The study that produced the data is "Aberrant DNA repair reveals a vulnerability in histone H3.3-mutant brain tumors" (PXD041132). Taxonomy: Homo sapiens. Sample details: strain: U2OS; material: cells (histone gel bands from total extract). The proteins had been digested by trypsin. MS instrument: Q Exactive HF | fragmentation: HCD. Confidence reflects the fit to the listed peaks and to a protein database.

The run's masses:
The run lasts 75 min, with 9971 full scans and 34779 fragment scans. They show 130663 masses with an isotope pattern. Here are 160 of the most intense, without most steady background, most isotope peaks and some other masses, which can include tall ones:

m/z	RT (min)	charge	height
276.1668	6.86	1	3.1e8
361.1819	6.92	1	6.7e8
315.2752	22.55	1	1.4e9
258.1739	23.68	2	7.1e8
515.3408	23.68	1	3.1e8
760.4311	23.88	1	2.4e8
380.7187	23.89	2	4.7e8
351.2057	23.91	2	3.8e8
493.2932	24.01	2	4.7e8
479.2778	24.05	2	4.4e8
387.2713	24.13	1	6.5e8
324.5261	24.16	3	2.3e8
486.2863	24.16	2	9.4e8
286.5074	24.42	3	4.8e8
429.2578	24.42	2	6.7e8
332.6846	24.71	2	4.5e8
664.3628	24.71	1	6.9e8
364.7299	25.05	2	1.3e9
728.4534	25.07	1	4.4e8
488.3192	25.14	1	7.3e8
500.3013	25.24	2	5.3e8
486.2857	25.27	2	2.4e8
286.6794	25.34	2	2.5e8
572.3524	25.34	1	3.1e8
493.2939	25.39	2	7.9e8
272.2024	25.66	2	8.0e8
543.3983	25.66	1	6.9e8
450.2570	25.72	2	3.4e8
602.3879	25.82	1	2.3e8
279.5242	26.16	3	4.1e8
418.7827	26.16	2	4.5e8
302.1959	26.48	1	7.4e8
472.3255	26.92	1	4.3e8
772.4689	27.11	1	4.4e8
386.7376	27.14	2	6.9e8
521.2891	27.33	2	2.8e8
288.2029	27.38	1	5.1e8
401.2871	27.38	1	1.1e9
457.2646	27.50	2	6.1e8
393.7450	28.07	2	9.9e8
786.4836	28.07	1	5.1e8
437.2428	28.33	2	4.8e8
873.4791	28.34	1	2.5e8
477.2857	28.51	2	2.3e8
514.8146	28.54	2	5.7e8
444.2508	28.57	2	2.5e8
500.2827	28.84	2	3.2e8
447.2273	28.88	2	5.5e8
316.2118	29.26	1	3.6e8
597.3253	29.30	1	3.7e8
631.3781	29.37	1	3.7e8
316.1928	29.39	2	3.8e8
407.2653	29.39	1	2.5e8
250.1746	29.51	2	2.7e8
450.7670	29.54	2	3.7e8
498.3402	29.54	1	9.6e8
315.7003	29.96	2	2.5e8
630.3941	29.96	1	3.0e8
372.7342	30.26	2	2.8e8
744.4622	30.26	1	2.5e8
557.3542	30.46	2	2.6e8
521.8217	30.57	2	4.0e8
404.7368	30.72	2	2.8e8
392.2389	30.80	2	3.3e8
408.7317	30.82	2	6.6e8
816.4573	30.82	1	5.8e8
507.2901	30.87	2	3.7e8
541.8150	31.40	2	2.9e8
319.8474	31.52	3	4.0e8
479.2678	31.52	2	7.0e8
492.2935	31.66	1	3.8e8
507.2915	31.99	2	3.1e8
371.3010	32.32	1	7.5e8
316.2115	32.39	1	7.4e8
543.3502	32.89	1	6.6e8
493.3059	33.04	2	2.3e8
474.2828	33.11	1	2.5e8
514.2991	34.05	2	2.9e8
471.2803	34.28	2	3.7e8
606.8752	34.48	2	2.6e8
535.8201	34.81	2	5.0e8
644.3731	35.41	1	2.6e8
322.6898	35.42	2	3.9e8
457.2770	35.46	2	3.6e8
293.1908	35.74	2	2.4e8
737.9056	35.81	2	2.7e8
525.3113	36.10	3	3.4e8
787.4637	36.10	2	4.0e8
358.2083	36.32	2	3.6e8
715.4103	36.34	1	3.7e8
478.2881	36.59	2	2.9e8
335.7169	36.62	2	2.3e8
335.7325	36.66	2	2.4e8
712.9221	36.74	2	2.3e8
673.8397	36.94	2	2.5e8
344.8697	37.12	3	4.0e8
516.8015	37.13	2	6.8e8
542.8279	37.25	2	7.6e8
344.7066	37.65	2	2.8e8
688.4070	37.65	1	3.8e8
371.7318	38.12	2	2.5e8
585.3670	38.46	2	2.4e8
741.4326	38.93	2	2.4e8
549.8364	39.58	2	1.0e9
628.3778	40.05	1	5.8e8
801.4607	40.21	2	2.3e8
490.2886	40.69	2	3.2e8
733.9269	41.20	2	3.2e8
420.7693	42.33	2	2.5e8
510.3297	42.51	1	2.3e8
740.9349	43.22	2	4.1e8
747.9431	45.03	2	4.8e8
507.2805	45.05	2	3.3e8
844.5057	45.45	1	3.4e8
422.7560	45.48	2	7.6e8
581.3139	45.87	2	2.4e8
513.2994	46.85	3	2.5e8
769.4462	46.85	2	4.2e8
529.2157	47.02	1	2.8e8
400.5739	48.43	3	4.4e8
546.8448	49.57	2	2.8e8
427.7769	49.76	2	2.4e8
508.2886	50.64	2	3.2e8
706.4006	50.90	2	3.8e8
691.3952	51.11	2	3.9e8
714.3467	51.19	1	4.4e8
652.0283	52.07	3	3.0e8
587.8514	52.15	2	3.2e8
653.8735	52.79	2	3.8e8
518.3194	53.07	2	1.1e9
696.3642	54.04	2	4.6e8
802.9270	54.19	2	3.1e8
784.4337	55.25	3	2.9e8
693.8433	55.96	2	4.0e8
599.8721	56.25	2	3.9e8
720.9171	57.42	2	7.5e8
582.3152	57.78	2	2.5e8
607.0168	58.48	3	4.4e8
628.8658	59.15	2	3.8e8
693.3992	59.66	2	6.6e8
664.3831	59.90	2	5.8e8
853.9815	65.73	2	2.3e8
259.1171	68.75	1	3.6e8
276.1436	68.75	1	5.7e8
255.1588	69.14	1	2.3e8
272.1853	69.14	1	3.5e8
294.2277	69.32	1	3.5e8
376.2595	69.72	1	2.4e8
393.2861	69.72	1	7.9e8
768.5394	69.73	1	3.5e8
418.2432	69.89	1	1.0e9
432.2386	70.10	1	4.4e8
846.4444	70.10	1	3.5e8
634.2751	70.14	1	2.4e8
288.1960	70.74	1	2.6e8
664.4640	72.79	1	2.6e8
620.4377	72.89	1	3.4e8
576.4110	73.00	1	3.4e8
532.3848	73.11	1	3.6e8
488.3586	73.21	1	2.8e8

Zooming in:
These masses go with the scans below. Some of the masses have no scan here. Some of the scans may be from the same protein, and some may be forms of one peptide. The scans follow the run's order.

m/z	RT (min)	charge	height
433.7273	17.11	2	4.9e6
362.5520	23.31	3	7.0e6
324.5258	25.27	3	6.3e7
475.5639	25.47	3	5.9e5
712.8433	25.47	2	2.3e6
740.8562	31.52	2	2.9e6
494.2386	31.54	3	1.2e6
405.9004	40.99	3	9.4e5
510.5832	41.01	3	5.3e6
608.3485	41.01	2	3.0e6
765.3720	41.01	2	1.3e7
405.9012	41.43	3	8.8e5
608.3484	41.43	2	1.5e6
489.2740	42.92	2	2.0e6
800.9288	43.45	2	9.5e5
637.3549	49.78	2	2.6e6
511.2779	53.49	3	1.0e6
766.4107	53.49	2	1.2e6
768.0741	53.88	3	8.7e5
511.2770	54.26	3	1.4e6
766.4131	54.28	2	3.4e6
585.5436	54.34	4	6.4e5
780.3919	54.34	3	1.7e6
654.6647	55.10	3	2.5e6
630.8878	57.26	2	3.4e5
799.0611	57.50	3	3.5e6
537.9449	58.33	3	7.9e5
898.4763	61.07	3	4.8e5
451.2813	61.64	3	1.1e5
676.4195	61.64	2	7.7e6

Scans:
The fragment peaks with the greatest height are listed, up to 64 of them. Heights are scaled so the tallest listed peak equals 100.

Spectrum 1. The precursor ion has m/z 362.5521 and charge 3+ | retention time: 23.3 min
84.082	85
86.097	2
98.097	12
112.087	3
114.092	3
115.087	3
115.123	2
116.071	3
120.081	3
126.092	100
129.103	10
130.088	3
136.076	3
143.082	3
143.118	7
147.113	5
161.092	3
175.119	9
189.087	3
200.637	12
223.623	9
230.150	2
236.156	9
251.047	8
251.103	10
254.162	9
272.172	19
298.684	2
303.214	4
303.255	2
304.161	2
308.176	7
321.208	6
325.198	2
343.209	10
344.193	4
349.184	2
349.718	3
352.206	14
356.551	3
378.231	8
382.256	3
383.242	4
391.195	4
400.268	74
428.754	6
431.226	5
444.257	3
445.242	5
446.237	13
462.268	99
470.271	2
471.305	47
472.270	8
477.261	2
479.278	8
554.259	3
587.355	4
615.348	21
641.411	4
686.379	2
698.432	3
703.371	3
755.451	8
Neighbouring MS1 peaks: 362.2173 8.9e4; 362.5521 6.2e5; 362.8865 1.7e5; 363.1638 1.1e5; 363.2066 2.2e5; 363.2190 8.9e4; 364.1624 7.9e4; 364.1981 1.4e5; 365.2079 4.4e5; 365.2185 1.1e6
Fragment assignments: 84.082 (K-NH3 immonium), 86.097 (L/I immonium), 112.087 (R-NH3 immonium), 129.103 (y1-H2O), 130.088 (y1-NH3), 147.113 (y1), 200.637 (y3++), 236.156 (y4++), 303.214 (y2), 308.176 (b6++), 325.198 (internal APR), 356.551 (precursor-H2O+++), 382.256 (y3-H2O), 383.242 (y3-NH3), 400.268 (y3), 470.271 (b9++), 471.305 (y4), 587.355 (a6), 615.348 (b6), 686.379 (b7)
Top hit: NISAKTAPRK
Certainty: 85%
Alternative assignments: none in contention

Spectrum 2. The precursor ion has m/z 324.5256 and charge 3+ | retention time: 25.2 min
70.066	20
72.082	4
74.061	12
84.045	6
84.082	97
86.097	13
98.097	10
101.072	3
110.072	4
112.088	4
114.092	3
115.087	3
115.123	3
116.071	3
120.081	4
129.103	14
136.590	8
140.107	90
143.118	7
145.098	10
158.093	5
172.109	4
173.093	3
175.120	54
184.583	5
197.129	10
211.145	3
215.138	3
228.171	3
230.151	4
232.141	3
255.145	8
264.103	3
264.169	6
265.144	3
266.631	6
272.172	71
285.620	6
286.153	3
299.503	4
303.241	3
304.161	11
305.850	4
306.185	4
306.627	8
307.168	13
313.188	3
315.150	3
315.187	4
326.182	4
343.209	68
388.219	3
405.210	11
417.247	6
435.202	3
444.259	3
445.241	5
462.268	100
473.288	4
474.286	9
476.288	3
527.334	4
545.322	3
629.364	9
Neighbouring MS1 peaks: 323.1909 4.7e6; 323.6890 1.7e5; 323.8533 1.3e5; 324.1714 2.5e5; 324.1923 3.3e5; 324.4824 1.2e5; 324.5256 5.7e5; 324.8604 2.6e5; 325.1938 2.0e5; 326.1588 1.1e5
Fragment assignments: -
Top hit: unassigned

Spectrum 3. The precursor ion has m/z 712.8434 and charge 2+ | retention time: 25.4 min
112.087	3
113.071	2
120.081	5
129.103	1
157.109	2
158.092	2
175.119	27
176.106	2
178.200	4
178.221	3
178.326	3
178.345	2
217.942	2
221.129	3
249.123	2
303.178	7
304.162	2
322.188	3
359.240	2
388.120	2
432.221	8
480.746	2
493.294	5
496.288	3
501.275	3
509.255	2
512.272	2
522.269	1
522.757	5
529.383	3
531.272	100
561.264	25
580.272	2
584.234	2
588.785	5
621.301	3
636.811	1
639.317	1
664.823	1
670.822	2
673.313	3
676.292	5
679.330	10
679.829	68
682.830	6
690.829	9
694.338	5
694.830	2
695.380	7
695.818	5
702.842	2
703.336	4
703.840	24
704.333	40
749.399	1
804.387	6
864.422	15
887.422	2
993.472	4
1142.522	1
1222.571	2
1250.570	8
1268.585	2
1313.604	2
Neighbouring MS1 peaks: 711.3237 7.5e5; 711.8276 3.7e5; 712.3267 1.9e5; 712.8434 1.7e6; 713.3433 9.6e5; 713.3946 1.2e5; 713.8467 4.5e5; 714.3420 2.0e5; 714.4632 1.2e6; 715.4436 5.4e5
Fragment assignments: 112.087 (R-NH3 immonium), 120.081 (F immonium), 157.109 (y1-H2O), 158.092 (y1-NH3), 175.119 (y1), 221.129 (a2), 249.123 (b2), 304.162 (y2), 432.221 (y3), 480.746 (y7++), 522.269 (y8-H2O++), 522.757 (y8-NH3++), 531.272 (y8++), 561.264 (y4), 580.272 (y9-NH3++), 588.785 (y9++), 621.301 (b5), 676.292 (y5), 703.840 (precursor-H2O++), 704.333 (precursor-NH3++), 749.399 (b6), 804.387 (y6), 864.422 (b7), 993.472 (b8), 1222.571 (a10), 1250.570 (b10)
Top hit: FTDTRKDEQER
Certainty: 99%
Alternative assignments: none in contention

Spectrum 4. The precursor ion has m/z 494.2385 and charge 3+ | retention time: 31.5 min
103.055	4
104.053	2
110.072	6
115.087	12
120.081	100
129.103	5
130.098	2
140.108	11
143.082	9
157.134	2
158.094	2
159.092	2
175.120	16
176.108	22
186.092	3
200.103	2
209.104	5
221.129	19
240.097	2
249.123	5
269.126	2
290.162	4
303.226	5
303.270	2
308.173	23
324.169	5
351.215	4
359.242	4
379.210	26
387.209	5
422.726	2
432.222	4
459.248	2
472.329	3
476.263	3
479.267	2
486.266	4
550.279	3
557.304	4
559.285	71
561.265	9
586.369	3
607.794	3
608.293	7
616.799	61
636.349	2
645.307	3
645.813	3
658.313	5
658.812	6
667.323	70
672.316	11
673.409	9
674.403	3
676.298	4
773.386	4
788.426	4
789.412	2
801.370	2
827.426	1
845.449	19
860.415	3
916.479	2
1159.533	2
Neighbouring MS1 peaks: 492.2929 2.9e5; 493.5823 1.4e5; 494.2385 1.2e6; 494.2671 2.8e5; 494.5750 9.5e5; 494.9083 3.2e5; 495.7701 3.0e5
Compared with scan 3, the neutral mass is about 56.02 Da heavier. Shared peaks include that scan's b2, y1, y3, y4 and y5. Shifted by that mass, divided by the ion's charge: scan 3's y6 to 860.415, y8++ to 559.285, y9++ to 616.799.
Fragment assignments: 120.081 (F immonium), 158.094 (y1-NH3), 175.120 (y1), 221.129 (a2), 249.123 (b2), 432.222 (y3), 550.279 (y8-H2O++), 557.304 (internal DTRK(+56.03)), 559.285 (y8++), 561.265 (y4), 607.794 (y9-H2O++), 616.799 (y9++), 658.313 (y10-H2O++), 658.812 (y10-NH3++), 667.323 (y10++), 676.298 (y5), 860.415 (y6), 1159.533 (b9-H2O)
Top hit: FTDTRK(+56.03)DEQER
Certainty: 90%
Alternative assignments: none in contention

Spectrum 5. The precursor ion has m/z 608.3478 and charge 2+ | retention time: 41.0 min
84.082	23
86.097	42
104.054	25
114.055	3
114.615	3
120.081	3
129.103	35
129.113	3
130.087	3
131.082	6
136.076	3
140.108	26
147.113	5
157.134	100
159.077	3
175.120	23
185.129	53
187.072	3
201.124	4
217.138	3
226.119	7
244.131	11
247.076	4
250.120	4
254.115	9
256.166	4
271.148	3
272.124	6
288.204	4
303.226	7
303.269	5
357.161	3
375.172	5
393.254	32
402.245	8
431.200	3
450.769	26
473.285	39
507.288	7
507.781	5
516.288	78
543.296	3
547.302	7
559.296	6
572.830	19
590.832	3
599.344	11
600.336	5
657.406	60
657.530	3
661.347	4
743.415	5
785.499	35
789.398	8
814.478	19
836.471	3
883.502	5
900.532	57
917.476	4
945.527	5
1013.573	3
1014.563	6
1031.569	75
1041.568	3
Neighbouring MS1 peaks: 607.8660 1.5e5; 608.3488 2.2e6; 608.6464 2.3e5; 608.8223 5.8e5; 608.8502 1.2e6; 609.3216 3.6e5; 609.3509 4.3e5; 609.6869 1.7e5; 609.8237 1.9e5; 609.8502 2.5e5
Fragment assignments: 84.082 (K-NH3 immonium), 86.097 (L/I immonium), 104.054 (M immonium), 129.113 (R immonium), 157.134 (a2), 175.120 (y1), 185.129 (b2), 244.131 (internal DK), 247.076 (internal MD), 256.166 (internal K(+56.03)A), 271.148 (b5-H2O++), 288.204 (y2), 375.172 (internal MDK), 393.254 (y6++), 402.245 (y3), 431.200 (b4), 450.769 (y7++), 473.285 (y4), 507.288 (y8-H2O++), 507.781 (y8-NH3++), 516.288 (y8++), 559.296 (b5), 572.830 (y9++), 599.344 (precursor-H2O++), 657.406 (y5), 743.415 (b6), 785.499 (y6), 883.502 (y7-NH3), 900.532 (y7), 1031.569 (y8)
Top hit: AIMDKK(+56.03)ANIR
Certainty: 90%
Alternative assignments: none in contention

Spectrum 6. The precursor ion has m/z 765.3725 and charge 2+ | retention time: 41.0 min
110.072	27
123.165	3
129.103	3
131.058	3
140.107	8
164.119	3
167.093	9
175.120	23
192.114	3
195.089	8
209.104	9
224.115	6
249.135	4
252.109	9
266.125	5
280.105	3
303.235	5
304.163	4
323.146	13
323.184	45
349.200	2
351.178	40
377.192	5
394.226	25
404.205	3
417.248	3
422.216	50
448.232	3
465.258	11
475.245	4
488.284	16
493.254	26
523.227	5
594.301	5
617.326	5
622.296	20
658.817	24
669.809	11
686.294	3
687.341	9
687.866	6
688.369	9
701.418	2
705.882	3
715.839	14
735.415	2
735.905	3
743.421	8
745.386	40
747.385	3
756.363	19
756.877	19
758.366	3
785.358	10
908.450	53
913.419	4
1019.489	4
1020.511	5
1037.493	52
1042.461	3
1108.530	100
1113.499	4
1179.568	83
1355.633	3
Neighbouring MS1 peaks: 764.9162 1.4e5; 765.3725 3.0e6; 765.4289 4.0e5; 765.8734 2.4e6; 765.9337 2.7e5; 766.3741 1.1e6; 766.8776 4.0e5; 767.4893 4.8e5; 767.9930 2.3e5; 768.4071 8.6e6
Fragment assignments: 110.072 (H immonium), 129.103 (a2), 167.093 (internal GH-CO), 175.120 (y1), 195.089 (internal GH), 209.104 (internal HA), 252.109 (internal GGH), 266.125 (internal GHA), 304.163 (y2), 323.146 (internal GGHA), 323.184 (a4), 351.178 (b4), 404.205 (b5-H2O), 417.248 (y3), 422.216 (b5), 465.258 (a6), 475.245 (b6-H2O), 488.284 (y4), 493.254 (b6), 594.301 (a7), 617.326 (y5), 622.296 (b7), 658.817 (y12++), 688.369 (y6), 715.839 (y14++), 745.386 (y7), 756.363 (precursor-H2O++), 785.358 (b8), 908.450 (y8), 913.419 (b10), 1019.489 (y9-H2O), 1037.493 (y9), 1042.461 (b11), 1108.530 (y10), 1113.499 (b12), 1179.568 (y11), 1355.633 (b14)
Top hit: VGGHAAEYGAEALER
Certainty: 99%
Alternative assignments: none in contention

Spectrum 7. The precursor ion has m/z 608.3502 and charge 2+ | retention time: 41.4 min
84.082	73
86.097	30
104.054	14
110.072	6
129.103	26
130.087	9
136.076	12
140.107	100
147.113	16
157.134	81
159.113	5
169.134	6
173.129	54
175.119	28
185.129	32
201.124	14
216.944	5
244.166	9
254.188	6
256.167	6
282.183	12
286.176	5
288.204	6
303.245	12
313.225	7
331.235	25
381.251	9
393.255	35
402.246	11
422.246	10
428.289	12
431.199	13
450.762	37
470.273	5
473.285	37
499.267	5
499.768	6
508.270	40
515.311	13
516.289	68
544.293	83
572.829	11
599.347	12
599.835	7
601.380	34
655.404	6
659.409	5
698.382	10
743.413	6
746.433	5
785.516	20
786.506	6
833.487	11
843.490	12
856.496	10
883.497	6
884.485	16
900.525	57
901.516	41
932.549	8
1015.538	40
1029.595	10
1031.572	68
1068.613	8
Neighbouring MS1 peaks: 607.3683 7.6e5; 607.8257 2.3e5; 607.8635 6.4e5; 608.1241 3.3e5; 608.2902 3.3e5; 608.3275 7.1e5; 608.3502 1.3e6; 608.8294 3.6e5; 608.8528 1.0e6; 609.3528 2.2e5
Same precursor as scan 5 and at about the same time. A modification may sit on another residue here, which would move the fragments between the two sites. Recurring here: that scan's y2, y3, y4, y6++, y7, y8, y8++ and y9++.
Fragment assignments: 84.082 (K-NH3 immonium), 86.097 (L/I immonium), 104.054 (M immonium), 157.134 (a2), 175.119 (y1), 185.129 (b2), 288.204 (y2), 313.225 (internal K(+56.03)K), 393.255 (y6++), 402.246 (y3), 431.199 (b4), 473.285 (y4), 516.289 (y8++), 572.829 (y9++), 599.347 (precursor-H2O++), 599.835 (precursor-NH3++), 601.380 (y5), 743.413 (b6), 883.497 (y7-NH3), 900.525 (y7), 1031.572 (y8)
Top hit: AIMDK(+56.03)KANIR
Certainty: 90%
Alternative assignments: none in contention

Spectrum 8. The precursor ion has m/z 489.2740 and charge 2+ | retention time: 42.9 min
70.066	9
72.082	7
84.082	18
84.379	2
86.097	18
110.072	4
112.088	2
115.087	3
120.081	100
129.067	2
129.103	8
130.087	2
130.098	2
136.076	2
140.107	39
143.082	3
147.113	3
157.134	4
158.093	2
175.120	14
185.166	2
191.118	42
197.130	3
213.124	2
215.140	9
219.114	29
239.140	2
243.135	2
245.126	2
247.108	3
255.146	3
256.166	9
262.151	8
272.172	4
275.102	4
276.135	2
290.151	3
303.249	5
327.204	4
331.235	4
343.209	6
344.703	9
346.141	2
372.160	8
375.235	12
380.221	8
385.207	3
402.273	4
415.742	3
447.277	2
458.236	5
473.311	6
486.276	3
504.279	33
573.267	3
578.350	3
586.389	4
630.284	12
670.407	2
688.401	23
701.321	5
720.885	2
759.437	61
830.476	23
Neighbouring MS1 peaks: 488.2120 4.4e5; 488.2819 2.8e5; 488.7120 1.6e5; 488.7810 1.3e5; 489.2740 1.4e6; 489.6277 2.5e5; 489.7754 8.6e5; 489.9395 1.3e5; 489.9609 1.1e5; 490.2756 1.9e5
Fragment assignments: 86.097 (L/I immonium), 112.088 (R-NH3 immonium), 115.087 (internal AA-CO), 120.081 (F immonium), 143.082 (internal AA), 158.093 (y1-NH3), 175.120 (y1), 191.118 (a2), 215.140 (internal EL-CO), 219.114 (b2), 243.135 (internal EL), 245.126 (y2-NH3), 256.166 (internal AK(+56.03)), 262.151 (y2), 290.151 (b3), 327.204 (internal AAK(+56.03)), 344.703 (y5++), 375.235 (y3), 380.221 (y6++), 385.207 (internal AK(+56.03)E), 415.742 (y7++), 504.279 (y4), 688.401 (y5), 759.437 (y6), 830.476 (y7)
Top hit: FAAK(+56.03)ELSR
Certainty: 90%
Alternative assignments: none in contention

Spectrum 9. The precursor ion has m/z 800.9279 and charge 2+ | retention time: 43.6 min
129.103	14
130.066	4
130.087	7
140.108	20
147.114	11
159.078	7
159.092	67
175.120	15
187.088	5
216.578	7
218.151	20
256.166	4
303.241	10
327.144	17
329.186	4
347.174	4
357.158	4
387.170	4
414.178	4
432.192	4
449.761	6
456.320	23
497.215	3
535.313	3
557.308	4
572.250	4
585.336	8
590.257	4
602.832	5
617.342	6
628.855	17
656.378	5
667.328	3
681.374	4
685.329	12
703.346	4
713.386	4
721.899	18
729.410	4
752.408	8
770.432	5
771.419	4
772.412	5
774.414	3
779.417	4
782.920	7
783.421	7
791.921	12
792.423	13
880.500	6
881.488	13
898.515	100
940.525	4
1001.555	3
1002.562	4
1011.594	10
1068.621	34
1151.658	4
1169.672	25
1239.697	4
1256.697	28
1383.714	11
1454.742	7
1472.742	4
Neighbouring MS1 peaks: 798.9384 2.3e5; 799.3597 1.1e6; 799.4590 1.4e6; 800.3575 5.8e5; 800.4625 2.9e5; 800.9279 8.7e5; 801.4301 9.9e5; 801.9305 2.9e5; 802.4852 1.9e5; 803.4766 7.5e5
Fragment assignments: 129.103 (y1-H2O), 130.087 (y1-NH3), 147.114 (y1), 159.078 (b2), 159.092 (W immonium), 218.151 (y2), 327.144 (b3-H2O), 329.186 (y3-H2O), 414.178 (b4-H2O), 432.192 (b4), 449.761 (y7++), 572.250 (b6-H2O), 585.336 (y10++), 590.257 (b6), 617.342 (y5), 628.855 (y11++), 681.374 (internal PK(+56.03)RNE), 685.329 (b7-H2O), 703.346 (b7), 713.386 (y12-NH3++), 721.899 (y12++), 752.408 (internal PK(+56.03)RNEA), 772.412 (y13++), 791.921 (precursor-H2O++), 792.423 (precursor-NH3++), 880.500 (y7-H2O), 881.488 (y7-NH3), 898.515 (y7), 1011.594 (y8), 1068.621 (y9), 1151.658 (y10-H2O), 1169.672 (y10), 1239.697 (y11-NH3), 1256.697 (y11), 1383.714 (b12), 1454.742 (b13)
Top hit: GTWSTGLPK(+56.03)RNEAK
Certainty: 90%
Alternative assignments: none in contention

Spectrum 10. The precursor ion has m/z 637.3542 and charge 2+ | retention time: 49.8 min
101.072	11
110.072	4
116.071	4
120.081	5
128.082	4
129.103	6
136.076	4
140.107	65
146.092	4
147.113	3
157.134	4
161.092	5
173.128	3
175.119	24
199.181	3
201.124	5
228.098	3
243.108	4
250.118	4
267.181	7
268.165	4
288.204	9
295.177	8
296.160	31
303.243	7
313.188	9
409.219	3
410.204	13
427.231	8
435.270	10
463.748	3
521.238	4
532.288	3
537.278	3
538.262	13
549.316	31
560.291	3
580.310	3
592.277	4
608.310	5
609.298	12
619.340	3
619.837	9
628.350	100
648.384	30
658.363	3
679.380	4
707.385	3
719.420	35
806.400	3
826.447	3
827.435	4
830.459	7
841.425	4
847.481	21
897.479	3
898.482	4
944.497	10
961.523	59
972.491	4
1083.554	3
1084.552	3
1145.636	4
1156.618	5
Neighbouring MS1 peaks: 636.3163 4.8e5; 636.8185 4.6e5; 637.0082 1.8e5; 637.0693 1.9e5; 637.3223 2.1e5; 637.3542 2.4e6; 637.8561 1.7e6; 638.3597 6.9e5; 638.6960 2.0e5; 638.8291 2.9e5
Fragment assignments: 101.072 (a1), 120.081 (F immonium), 175.119 (y1), 243.108 (internal NQ), 288.204 (y2), 295.177 (b2-H2O), 296.160 (b2-NH3), 313.188 (b2), 409.219 (b3-H2O), 410.204 (b3-NH3), 427.231 (b3), 435.270 (y3), 532.288 (y4-NH3), 537.278 (b4-H2O), 538.262 (b4-NH3), 549.316 (y4), 608.310 (b5-H2O), 609.298 (b5-NH3), 628.350 (precursor-H2O++), 648.384 (y5), 707.385 (b6-H2O), 719.420 (y6), 830.459 (y7-NH3), 847.481 (y7), 944.497 (y8-NH3), 961.523 (y8), 1145.636 (y9)
Top hit: QK(+56.03)NQAVNFLR
Certainty: 90%
Alternative assignments: none in contention

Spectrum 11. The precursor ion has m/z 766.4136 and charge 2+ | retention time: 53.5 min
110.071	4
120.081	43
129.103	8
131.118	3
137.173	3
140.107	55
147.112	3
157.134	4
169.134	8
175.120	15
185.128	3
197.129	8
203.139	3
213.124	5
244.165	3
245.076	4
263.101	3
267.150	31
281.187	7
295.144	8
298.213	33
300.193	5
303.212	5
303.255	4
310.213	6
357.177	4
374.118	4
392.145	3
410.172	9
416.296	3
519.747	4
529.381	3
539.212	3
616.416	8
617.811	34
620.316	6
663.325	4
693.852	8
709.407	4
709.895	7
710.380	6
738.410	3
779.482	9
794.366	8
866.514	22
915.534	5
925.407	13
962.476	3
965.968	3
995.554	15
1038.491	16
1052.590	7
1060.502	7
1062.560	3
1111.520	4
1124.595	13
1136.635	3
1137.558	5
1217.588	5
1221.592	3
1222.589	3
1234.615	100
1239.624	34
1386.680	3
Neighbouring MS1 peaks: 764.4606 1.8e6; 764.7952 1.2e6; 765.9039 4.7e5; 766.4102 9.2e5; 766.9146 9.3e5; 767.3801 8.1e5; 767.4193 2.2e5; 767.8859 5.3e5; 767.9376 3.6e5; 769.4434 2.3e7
Fragment assignments: 175.120 (y1), 281.187 (b2-NH3), 298.213 (b2), 310.213 (internal PVL), 519.747 (y8++), 617.811 (y10++), 663.325 (y5), 794.366 (y6), 925.407 (y7), 1038.491 (y8), 1137.558 (y9), 1217.588 (y10-NH3), 1234.615 (y10)
Top hit: IK(+56.03)PVLMMNKMDR
Certainty: 90%
Alternative assignments: none in contention

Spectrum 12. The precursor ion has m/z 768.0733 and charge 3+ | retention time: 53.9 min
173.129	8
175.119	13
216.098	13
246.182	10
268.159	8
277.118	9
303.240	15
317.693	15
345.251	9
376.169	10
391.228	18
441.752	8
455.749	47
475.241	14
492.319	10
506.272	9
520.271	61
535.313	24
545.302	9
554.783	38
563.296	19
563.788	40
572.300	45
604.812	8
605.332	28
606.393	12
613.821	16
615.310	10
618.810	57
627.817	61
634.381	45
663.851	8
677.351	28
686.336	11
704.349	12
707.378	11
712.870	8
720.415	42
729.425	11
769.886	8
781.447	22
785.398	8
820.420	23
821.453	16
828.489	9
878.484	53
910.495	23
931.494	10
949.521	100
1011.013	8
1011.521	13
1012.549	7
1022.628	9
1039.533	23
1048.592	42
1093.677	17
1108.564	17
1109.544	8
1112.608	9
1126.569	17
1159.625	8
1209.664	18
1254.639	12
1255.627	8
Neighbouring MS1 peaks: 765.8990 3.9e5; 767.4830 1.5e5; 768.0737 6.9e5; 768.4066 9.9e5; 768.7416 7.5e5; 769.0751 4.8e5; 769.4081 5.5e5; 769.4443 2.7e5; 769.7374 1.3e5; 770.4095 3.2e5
Fragment assignments: 173.129 (y3++), 216.098 (internal SQ), 246.182 (y2), 268.159 (b4++), 277.118 (internal FE), 317.693 (b5++), 345.251 (y3), 376.169 (internal PMF), 391.228 (b6++), 455.749 (b7++), 475.241 (internal PMFV), 492.319 (y4), 520.271 (b8++), 535.313 (b4), 554.783 (b9-H2O++), 563.788 (b9++), 618.810 (b10-H2O++), 627.817 (b10++), 634.381 (b5), 677.351 (b11++), 704.349 (b12-NH3++), 712.870 (b12++), 720.415 (y6), 781.447 (b6), 821.453 (y7), 878.484 (y8), 910.495 (b7), 949.521 (y9), 1039.533 (b8), 1048.592 (y10), 1108.564 (b9-H2O), 1109.544 (b9-NH3), 1126.569 (b9), 1159.625 (y11-NH3), 1254.639 (b10)
Top hit: (+56.03)-KRGHVFEESQVAGTPMFVVK
Certainty: 65%
Alternative assignments: K(+56.03)RGHVFEESQVAGTPMFVVK - 20%
The peaks do not settle the modification site.

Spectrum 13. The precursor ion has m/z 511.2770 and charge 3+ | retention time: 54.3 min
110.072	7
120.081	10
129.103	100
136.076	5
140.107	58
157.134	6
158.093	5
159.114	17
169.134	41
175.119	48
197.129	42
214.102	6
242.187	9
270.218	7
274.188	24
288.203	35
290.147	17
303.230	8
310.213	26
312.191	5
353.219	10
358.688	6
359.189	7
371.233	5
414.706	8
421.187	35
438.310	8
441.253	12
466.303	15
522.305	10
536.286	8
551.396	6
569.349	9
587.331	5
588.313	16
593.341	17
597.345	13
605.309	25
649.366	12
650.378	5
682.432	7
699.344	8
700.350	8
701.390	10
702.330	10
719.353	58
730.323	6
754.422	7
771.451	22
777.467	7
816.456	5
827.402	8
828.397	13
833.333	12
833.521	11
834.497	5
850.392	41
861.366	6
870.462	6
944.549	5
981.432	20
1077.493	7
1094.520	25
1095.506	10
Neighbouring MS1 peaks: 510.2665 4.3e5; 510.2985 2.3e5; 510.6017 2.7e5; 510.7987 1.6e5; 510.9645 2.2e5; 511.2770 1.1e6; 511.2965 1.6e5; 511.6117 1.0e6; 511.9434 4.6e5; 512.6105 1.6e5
Fragment assignments: 158.093 (y1-NH3), 175.119 (y1), 242.187 (b2), 290.147 (y2), 310.213 (internal PVL), 421.187 (y3), 438.310 (b4), 441.253 (internal PVLM), 551.396 (b5), 605.309 (y4), 682.432 (b6), 702.330 (y5-NH3), 719.353 (y5), 850.392 (y6), 981.432 (y7), 1077.493 (y8-NH3), 1094.520 (y8)
Top hit: IKPVLMMNK(+56.03)MDR
Certainty: 90%
Alternative assignments: none in contention

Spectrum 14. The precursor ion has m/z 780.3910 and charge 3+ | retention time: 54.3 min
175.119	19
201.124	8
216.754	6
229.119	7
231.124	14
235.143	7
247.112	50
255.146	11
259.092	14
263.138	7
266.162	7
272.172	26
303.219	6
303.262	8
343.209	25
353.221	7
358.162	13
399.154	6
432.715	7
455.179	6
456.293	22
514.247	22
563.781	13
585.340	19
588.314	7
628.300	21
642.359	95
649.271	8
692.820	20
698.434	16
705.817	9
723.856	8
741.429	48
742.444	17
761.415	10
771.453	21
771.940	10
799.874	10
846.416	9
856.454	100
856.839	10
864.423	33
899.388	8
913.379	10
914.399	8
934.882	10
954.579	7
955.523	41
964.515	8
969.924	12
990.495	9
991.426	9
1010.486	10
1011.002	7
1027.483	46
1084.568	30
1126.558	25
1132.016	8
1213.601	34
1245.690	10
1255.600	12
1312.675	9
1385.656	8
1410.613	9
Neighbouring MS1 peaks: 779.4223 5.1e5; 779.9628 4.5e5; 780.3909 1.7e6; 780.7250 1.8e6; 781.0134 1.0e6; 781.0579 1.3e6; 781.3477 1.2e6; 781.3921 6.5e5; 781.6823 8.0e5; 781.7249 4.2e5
Fragment assignments: 175.119 (y1), 201.124 (internal SL), 229.119 (internal VE), 235.143 (internal YV-CO), 255.146 (y2-NH3), 259.092 (internal EE), 263.138 (internal YV), 266.162 (b2), 272.172 (y2), 343.209 (y3), 358.162 (internal VEE), 399.154 (internal PDAD), 432.715 (b8++), 456.293 (y4), 514.247 (b9++), 563.781 (b10++), 585.340 (y5), 628.300 (b11++), 642.359 (y6), 692.820 (b12++), 741.429 (y7), 799.874 (b14++), 846.416 (b8-H2O), 856.454 (y8), 864.423 (b8), 955.523 (y9), 1027.483 (b9), 1084.568 (y10), 1126.558 (b10), 1213.601 (y11), 1255.600 (b11), 1312.675 (y12)
Top hit: KHPDADSLYVEEVDVGEIAPR
Certainty: 99%
Alternative assignments: none in contention

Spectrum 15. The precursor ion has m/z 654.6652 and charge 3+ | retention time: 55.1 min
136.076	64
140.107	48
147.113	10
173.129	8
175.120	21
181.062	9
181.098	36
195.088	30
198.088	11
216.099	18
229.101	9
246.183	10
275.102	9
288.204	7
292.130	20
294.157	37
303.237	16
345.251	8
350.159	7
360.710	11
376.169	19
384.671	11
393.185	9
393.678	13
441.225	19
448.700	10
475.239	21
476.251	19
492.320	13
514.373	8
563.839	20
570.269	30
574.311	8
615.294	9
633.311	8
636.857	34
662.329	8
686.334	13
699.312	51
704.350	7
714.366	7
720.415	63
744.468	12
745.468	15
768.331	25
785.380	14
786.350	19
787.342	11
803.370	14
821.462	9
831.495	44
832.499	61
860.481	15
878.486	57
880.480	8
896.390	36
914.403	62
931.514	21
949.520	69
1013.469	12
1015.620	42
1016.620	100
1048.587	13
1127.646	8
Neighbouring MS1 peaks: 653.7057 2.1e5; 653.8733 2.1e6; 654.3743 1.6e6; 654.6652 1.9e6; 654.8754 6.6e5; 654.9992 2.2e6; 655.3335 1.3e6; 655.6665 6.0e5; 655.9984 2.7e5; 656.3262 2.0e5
Fragment assignments: 147.113 (y1), 173.129 (y3++), 195.088 (b2), 198.088 (internal SQ-H2O), 216.099 (internal SQ), 229.101 (internal PM), 246.183 (y2), 294.157 (b3), 345.251 (y3), 350.159 (b6++), 360.710 (y6++), 376.169 (internal PMF), 384.671 (b7-H2O++), 393.678 (b7++), 441.225 (b4), 448.700 (b8-H2O++), 475.239 (internal PMFV), 492.320 (y4), 570.269 (b5), 574.311 (internal PMFVV), 699.312 (b6), 720.415 (y6), 768.331 (b7-H2O), 786.350 (b7), 821.462 (y7), 860.481 (y8-H2O), 878.486 (y8), 896.390 (b8-H2O), 914.403 (b8), 931.514 (y9-H2O), 949.520 (y9), 1013.469 (b9), 1048.587 (y10)
Top hit: GHVFEESQVAGTPMFVVK
Certainty: 99%
Alternative assignments: none in contention

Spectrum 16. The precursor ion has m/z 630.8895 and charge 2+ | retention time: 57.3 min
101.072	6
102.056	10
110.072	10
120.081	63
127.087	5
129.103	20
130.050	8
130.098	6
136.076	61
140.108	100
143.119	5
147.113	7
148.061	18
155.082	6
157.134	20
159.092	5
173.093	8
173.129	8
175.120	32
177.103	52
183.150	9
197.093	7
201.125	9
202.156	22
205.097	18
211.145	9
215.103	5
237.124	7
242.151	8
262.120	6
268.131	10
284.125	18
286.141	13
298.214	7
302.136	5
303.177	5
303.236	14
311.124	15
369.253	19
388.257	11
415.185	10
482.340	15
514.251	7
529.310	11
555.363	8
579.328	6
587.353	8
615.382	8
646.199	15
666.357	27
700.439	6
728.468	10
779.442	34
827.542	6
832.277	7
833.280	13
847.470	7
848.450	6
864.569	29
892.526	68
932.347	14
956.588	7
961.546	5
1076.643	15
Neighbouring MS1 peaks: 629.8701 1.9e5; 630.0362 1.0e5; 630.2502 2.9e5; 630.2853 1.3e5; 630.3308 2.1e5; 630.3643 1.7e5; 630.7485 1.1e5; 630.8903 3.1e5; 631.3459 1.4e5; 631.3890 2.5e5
Fragment assignments: 101.072 (Q immonium), 136.076 (Y immonium), 157.134 (a1), 175.120 (y1), 298.214 (b4++), 303.177 (y2), 369.253 (b2), 482.340 (b3), 579.328 (y4), 666.357 (y5), 779.442 (y6), 892.526 (y7), 1076.643 (y8)
Top hit: K(+56.03)K(+56.03)LLSYIQR
Certainty: 90%
Alternative assignments: none in contention

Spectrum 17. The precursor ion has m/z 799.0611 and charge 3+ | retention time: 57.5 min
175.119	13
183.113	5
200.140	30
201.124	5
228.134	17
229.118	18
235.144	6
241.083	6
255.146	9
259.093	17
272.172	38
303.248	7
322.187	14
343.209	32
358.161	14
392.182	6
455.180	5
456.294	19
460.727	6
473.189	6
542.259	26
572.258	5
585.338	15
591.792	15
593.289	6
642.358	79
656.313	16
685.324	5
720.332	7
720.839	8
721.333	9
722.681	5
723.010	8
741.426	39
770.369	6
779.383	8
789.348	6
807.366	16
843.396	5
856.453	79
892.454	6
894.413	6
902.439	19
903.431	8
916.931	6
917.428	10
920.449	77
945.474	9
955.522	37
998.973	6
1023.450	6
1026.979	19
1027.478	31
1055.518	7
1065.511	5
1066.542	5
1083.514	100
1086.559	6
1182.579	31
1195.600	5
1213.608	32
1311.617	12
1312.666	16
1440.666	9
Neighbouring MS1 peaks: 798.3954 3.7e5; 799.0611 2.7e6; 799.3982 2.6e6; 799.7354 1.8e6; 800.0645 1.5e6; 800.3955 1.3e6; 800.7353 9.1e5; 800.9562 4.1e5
Relative to scan 14, the neutral mass is about 56.01 Da heavier. The peaks in common include that scan's y4, y5, y6, y7, y8, y9, y11 and y12. Shifted by that mass, divided by the ion's charge: scan 14's b8 to 920.449, b8++ to 460.727, b9 to 1083.514, b9++ to 542.259, b10 to 1182.579.
Fragment assignments: 175.119 (y1), 183.113 (internal SL-H2O), 201.124 (internal SL), 229.118 (internal VE), 241.083 (internal EE-H2O), 255.146 (y2-NH3), 259.093 (internal EE), 272.172 (y2), 322.187 (b2), 343.209 (y3), 358.161 (internal VEE), 392.182 (internal YVE), 456.294 (y4), 460.727 (b8++), 473.189 (internal EEVD), 542.259 (b9++), 585.338 (y5), 591.792 (b10++), 642.358 (y6), 656.313 (b11++), 720.332 (b6), 720.839 (b12++), 741.426 (y7), 770.369 (b13++), 789.348 (b7-H2O), 807.366 (b7), 856.453 (y8), 892.454 (a8), 902.439 (b8-H2O), 920.449 (b8), 955.522 (y9), 1055.518 (a9), 1083.514 (b9), 1182.579 (b10), 1195.600 (y11-H2O), 1213.608 (y11), 1311.617 (b11), 1312.666 (y12), 1440.666 (b12)
Top hit: K(+56.03)HPDADSLYVEEVDVGEIAPR
Certainty: 55%
Alternative assignments: (+56.03)-KHPDADSLYVEEVDVGEIAPR - 35%
The peaks do not settle the modification site.

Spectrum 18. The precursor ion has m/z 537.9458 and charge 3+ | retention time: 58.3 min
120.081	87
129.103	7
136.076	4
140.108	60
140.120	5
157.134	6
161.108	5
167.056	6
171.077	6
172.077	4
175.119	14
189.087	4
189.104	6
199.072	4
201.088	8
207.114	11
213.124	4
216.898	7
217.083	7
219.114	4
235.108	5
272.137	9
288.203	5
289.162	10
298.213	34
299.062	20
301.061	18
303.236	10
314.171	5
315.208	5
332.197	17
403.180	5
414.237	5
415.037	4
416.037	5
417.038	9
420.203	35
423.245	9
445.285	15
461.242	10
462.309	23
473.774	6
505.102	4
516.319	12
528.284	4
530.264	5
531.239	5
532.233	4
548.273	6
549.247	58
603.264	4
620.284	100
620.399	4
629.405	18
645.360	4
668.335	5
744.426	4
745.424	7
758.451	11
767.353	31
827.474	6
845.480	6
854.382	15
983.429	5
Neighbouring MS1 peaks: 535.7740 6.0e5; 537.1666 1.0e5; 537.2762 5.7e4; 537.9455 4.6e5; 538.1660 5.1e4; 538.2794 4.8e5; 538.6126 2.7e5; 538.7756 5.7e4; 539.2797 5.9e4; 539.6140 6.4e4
Fragment assignments: 120.081 (F immonium), 175.119 (y1), 189.087 (internal ES-CO), 199.072 (internal ES-H2O), 201.088 (internal AE), 207.114 (internal SF-CO), 217.083 (internal ES), 219.114 (internal FA), 235.108 (internal SF), 272.137 (y2-NH3), 289.162 (y2), 298.213 (b2), 314.171 (internal K(+56.03)E), 315.208 (b4++), 332.197 (internal K(+56.03)F), 403.180 (y3-NH3), 414.237 (b6-H2O++), 420.203 (y3), 423.245 (b6++), 445.285 (b3), 461.242 (internal FK(+56.03)E), 516.319 (internal K(+56.03)FK(+56.03)), 531.239 (y4-H2O), 548.273 (internal FK(+56.03)ES), 549.247 (y4), 603.264 (y5-NH3), 620.284 (y5), 629.405 (b4), 645.360 (internal K(+56.03)FK(+56.03)E), 758.451 (b5), 767.353 (y6), 827.474 (b6-H2O), 845.480 (b6), 854.382 (y7), 983.429 (y8)
Top hit: IK(+56.03)FK(+56.03)ESFAEMNR
Certainty: 80%
Alternative assignments: none in contention

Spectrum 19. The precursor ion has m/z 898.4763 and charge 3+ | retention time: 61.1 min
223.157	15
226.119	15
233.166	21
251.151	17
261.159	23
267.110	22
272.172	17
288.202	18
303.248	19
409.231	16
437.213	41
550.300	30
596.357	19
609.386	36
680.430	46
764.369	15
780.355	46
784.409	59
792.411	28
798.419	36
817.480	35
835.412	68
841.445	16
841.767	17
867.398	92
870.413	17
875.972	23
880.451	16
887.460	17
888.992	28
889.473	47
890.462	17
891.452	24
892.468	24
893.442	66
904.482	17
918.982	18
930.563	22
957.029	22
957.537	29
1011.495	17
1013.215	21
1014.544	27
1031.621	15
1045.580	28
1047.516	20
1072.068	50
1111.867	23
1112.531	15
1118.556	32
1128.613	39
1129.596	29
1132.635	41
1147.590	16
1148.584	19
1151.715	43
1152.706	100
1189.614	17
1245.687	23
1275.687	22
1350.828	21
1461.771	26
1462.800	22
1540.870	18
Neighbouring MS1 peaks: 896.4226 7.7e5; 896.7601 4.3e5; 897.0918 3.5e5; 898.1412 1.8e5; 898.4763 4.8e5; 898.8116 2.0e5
Fragment assignments: 226.119 (internal PGA), 288.202 (y2), 437.213 (b4), 550.300 (b5), 609.386 (y4), 680.430 (y5), 780.355 (b7), 817.480 (y6), 841.445 (y22+++), 892.468 (precursor-NH3+++), 893.442 (b8), 930.563 (y7), 957.029 (y17++), 957.537 (y17++ 13C), 1014.544 (y18++), 1045.580 (y8), 1047.516 (b10), 1072.068 (y19++), 1118.556 (b11), 1128.613 (y20++), 1132.635 (y9), 1245.687 (y10), 1461.771 (y12)
Top hit: AVEHLDDLPGALSELSDLHAHK(+56.03)LR via the M+1 peak
Certainty: 90%
Alternative assignments: none in contention

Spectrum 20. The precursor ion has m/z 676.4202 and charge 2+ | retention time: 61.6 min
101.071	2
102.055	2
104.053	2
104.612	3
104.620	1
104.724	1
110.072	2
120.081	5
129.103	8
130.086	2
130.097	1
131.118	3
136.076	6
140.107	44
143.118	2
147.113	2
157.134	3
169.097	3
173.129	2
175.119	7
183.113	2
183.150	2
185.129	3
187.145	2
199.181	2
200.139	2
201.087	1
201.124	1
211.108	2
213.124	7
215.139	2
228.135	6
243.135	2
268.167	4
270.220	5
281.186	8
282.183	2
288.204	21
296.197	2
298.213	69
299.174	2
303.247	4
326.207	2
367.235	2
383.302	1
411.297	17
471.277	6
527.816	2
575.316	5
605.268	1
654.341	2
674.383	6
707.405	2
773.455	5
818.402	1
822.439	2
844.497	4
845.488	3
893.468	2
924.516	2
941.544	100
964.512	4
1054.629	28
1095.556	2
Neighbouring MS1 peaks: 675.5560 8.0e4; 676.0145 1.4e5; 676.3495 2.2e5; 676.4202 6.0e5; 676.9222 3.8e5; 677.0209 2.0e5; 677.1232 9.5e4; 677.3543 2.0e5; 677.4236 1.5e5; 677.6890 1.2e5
Fragment assignments: 169.097 (internal PA), 173.129 (internal VT-CO), 175.119 (y1), 183.113 (internal VT-H2O), 201.124 (internal VT), 268.167 (internal PAV), 270.220 (a2), 281.186 (b2-NH3), 282.183 (internal LPA), 288.204 (y2), 298.213 (b2), 367.235 (internal PAVV), 383.302 (a3), 411.297 (b3), 471.277 (y9++), 527.816 (y10++), 575.316 (y5), 674.383 (y6), 773.455 (y7), 844.497 (y8), 924.516 (y9-NH3), 941.544 (y9), 1054.629 (y10)
Top hit: LK(+56.03)LPAVVTADLR
Certainty: 90%
Alternative assignments: none in contention

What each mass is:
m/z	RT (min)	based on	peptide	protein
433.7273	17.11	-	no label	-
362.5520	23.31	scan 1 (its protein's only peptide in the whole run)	NISAKTAPRK	CMTM1 (or a close relative) (rests on one peptide)
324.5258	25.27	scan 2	no label	-
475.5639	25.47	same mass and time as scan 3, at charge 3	FTDTRKDEQER	EEF2
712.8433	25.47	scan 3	FTDTRKDEQER	EEF2
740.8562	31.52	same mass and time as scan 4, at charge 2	FTDTRK(+56.03)DEQER	EEF2
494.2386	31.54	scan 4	FTDTRK(+56.03)DEQER	EEF2
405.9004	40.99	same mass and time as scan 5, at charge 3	AIMDKK(+56.03)ANIR	EEF2
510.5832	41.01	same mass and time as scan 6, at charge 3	VGGHAAEYGAEALER	HBA of Bos taurus (or a close relative), a contaminant
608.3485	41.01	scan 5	AIMDKK(+56.03)ANIR	EEF2
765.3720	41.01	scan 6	VGGHAAEYGAEALER	HBA of Bos taurus (or a close relative), a contaminant
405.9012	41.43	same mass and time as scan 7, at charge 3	AIMDK(+56.03)KANIR	EEF2
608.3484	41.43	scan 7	AIMDK(+56.03)KANIR	EEF2
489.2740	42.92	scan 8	FAAK(+56.03)ELSR	CHMP1B
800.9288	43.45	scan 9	GTWSTGLPK(+56.03)RNEAK	PQBP1
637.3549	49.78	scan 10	QK(+56.03)NQAVNFLR	CHMP1B
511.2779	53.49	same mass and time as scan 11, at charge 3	IK(+56.03)PVLMMNKMDR	EEF2
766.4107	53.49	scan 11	IK(+56.03)PVLMMNKMDR	EEF2
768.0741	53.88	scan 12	(+56.03)-KRGHVFEESQVAGTPMFVVK (site uncertain)	EEF2
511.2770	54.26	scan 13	IKPVLMMNK(+56.03)MDR	EEF2
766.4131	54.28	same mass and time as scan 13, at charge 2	IKPVLMMNK(+56.03)MDR	EEF2
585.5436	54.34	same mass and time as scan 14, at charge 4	KHPDADSLYVEEVDVGEIAPR	AIMP1
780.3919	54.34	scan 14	KHPDADSLYVEEVDVGEIAPR	AIMP1
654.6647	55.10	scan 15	GHVFEESQVAGTPMFVVK	EEF2
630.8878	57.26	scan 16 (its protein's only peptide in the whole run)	K(+56.03)K(+56.03)LLSYIQR	SAMHD1 (rests on one peptide)
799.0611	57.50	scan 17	K(+56.03)HPDADSLYVEEVDVGEIAPR (site uncertain)	AIMP1
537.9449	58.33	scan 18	IK(+56.03)FK(+56.03)ESFAEMNR (uncertain)	COX4I1, if the peptide is right
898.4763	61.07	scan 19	AVEHLDDLPGALSELSDLHAHK(+56.03)LR via the M+1 peak	HBA of Bos taurus (or a close relative), a contaminant
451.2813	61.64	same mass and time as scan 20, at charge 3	LK(+56.03)LPAVVTADLR	ETFB
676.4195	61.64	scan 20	LK(+56.03)LPAVVTADLR	ETFB

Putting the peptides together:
- Scans 3, 4, 5, 7, 11, 12, 13 and 15: 5 peptides of Elongation factor 2 (EEF2, P13639). These scans cover residues 11-20, 56-66, 151-162 and 766-785 of its 858 residues.
- Scans 6 and 19: 2 peptides of Hemoglobin subunit alpha (HBA, P01966, Bos taurus), a common contaminant. These scans cover residues 18-32 and 70-93 of its 142 residues.
- Scans 8 and 10: 2 peptides of Charged multivesicular body protein 1b (CHMP1B, Q7LBR1). These scans cover residues 13-20 and 58-67 of its 199 residues.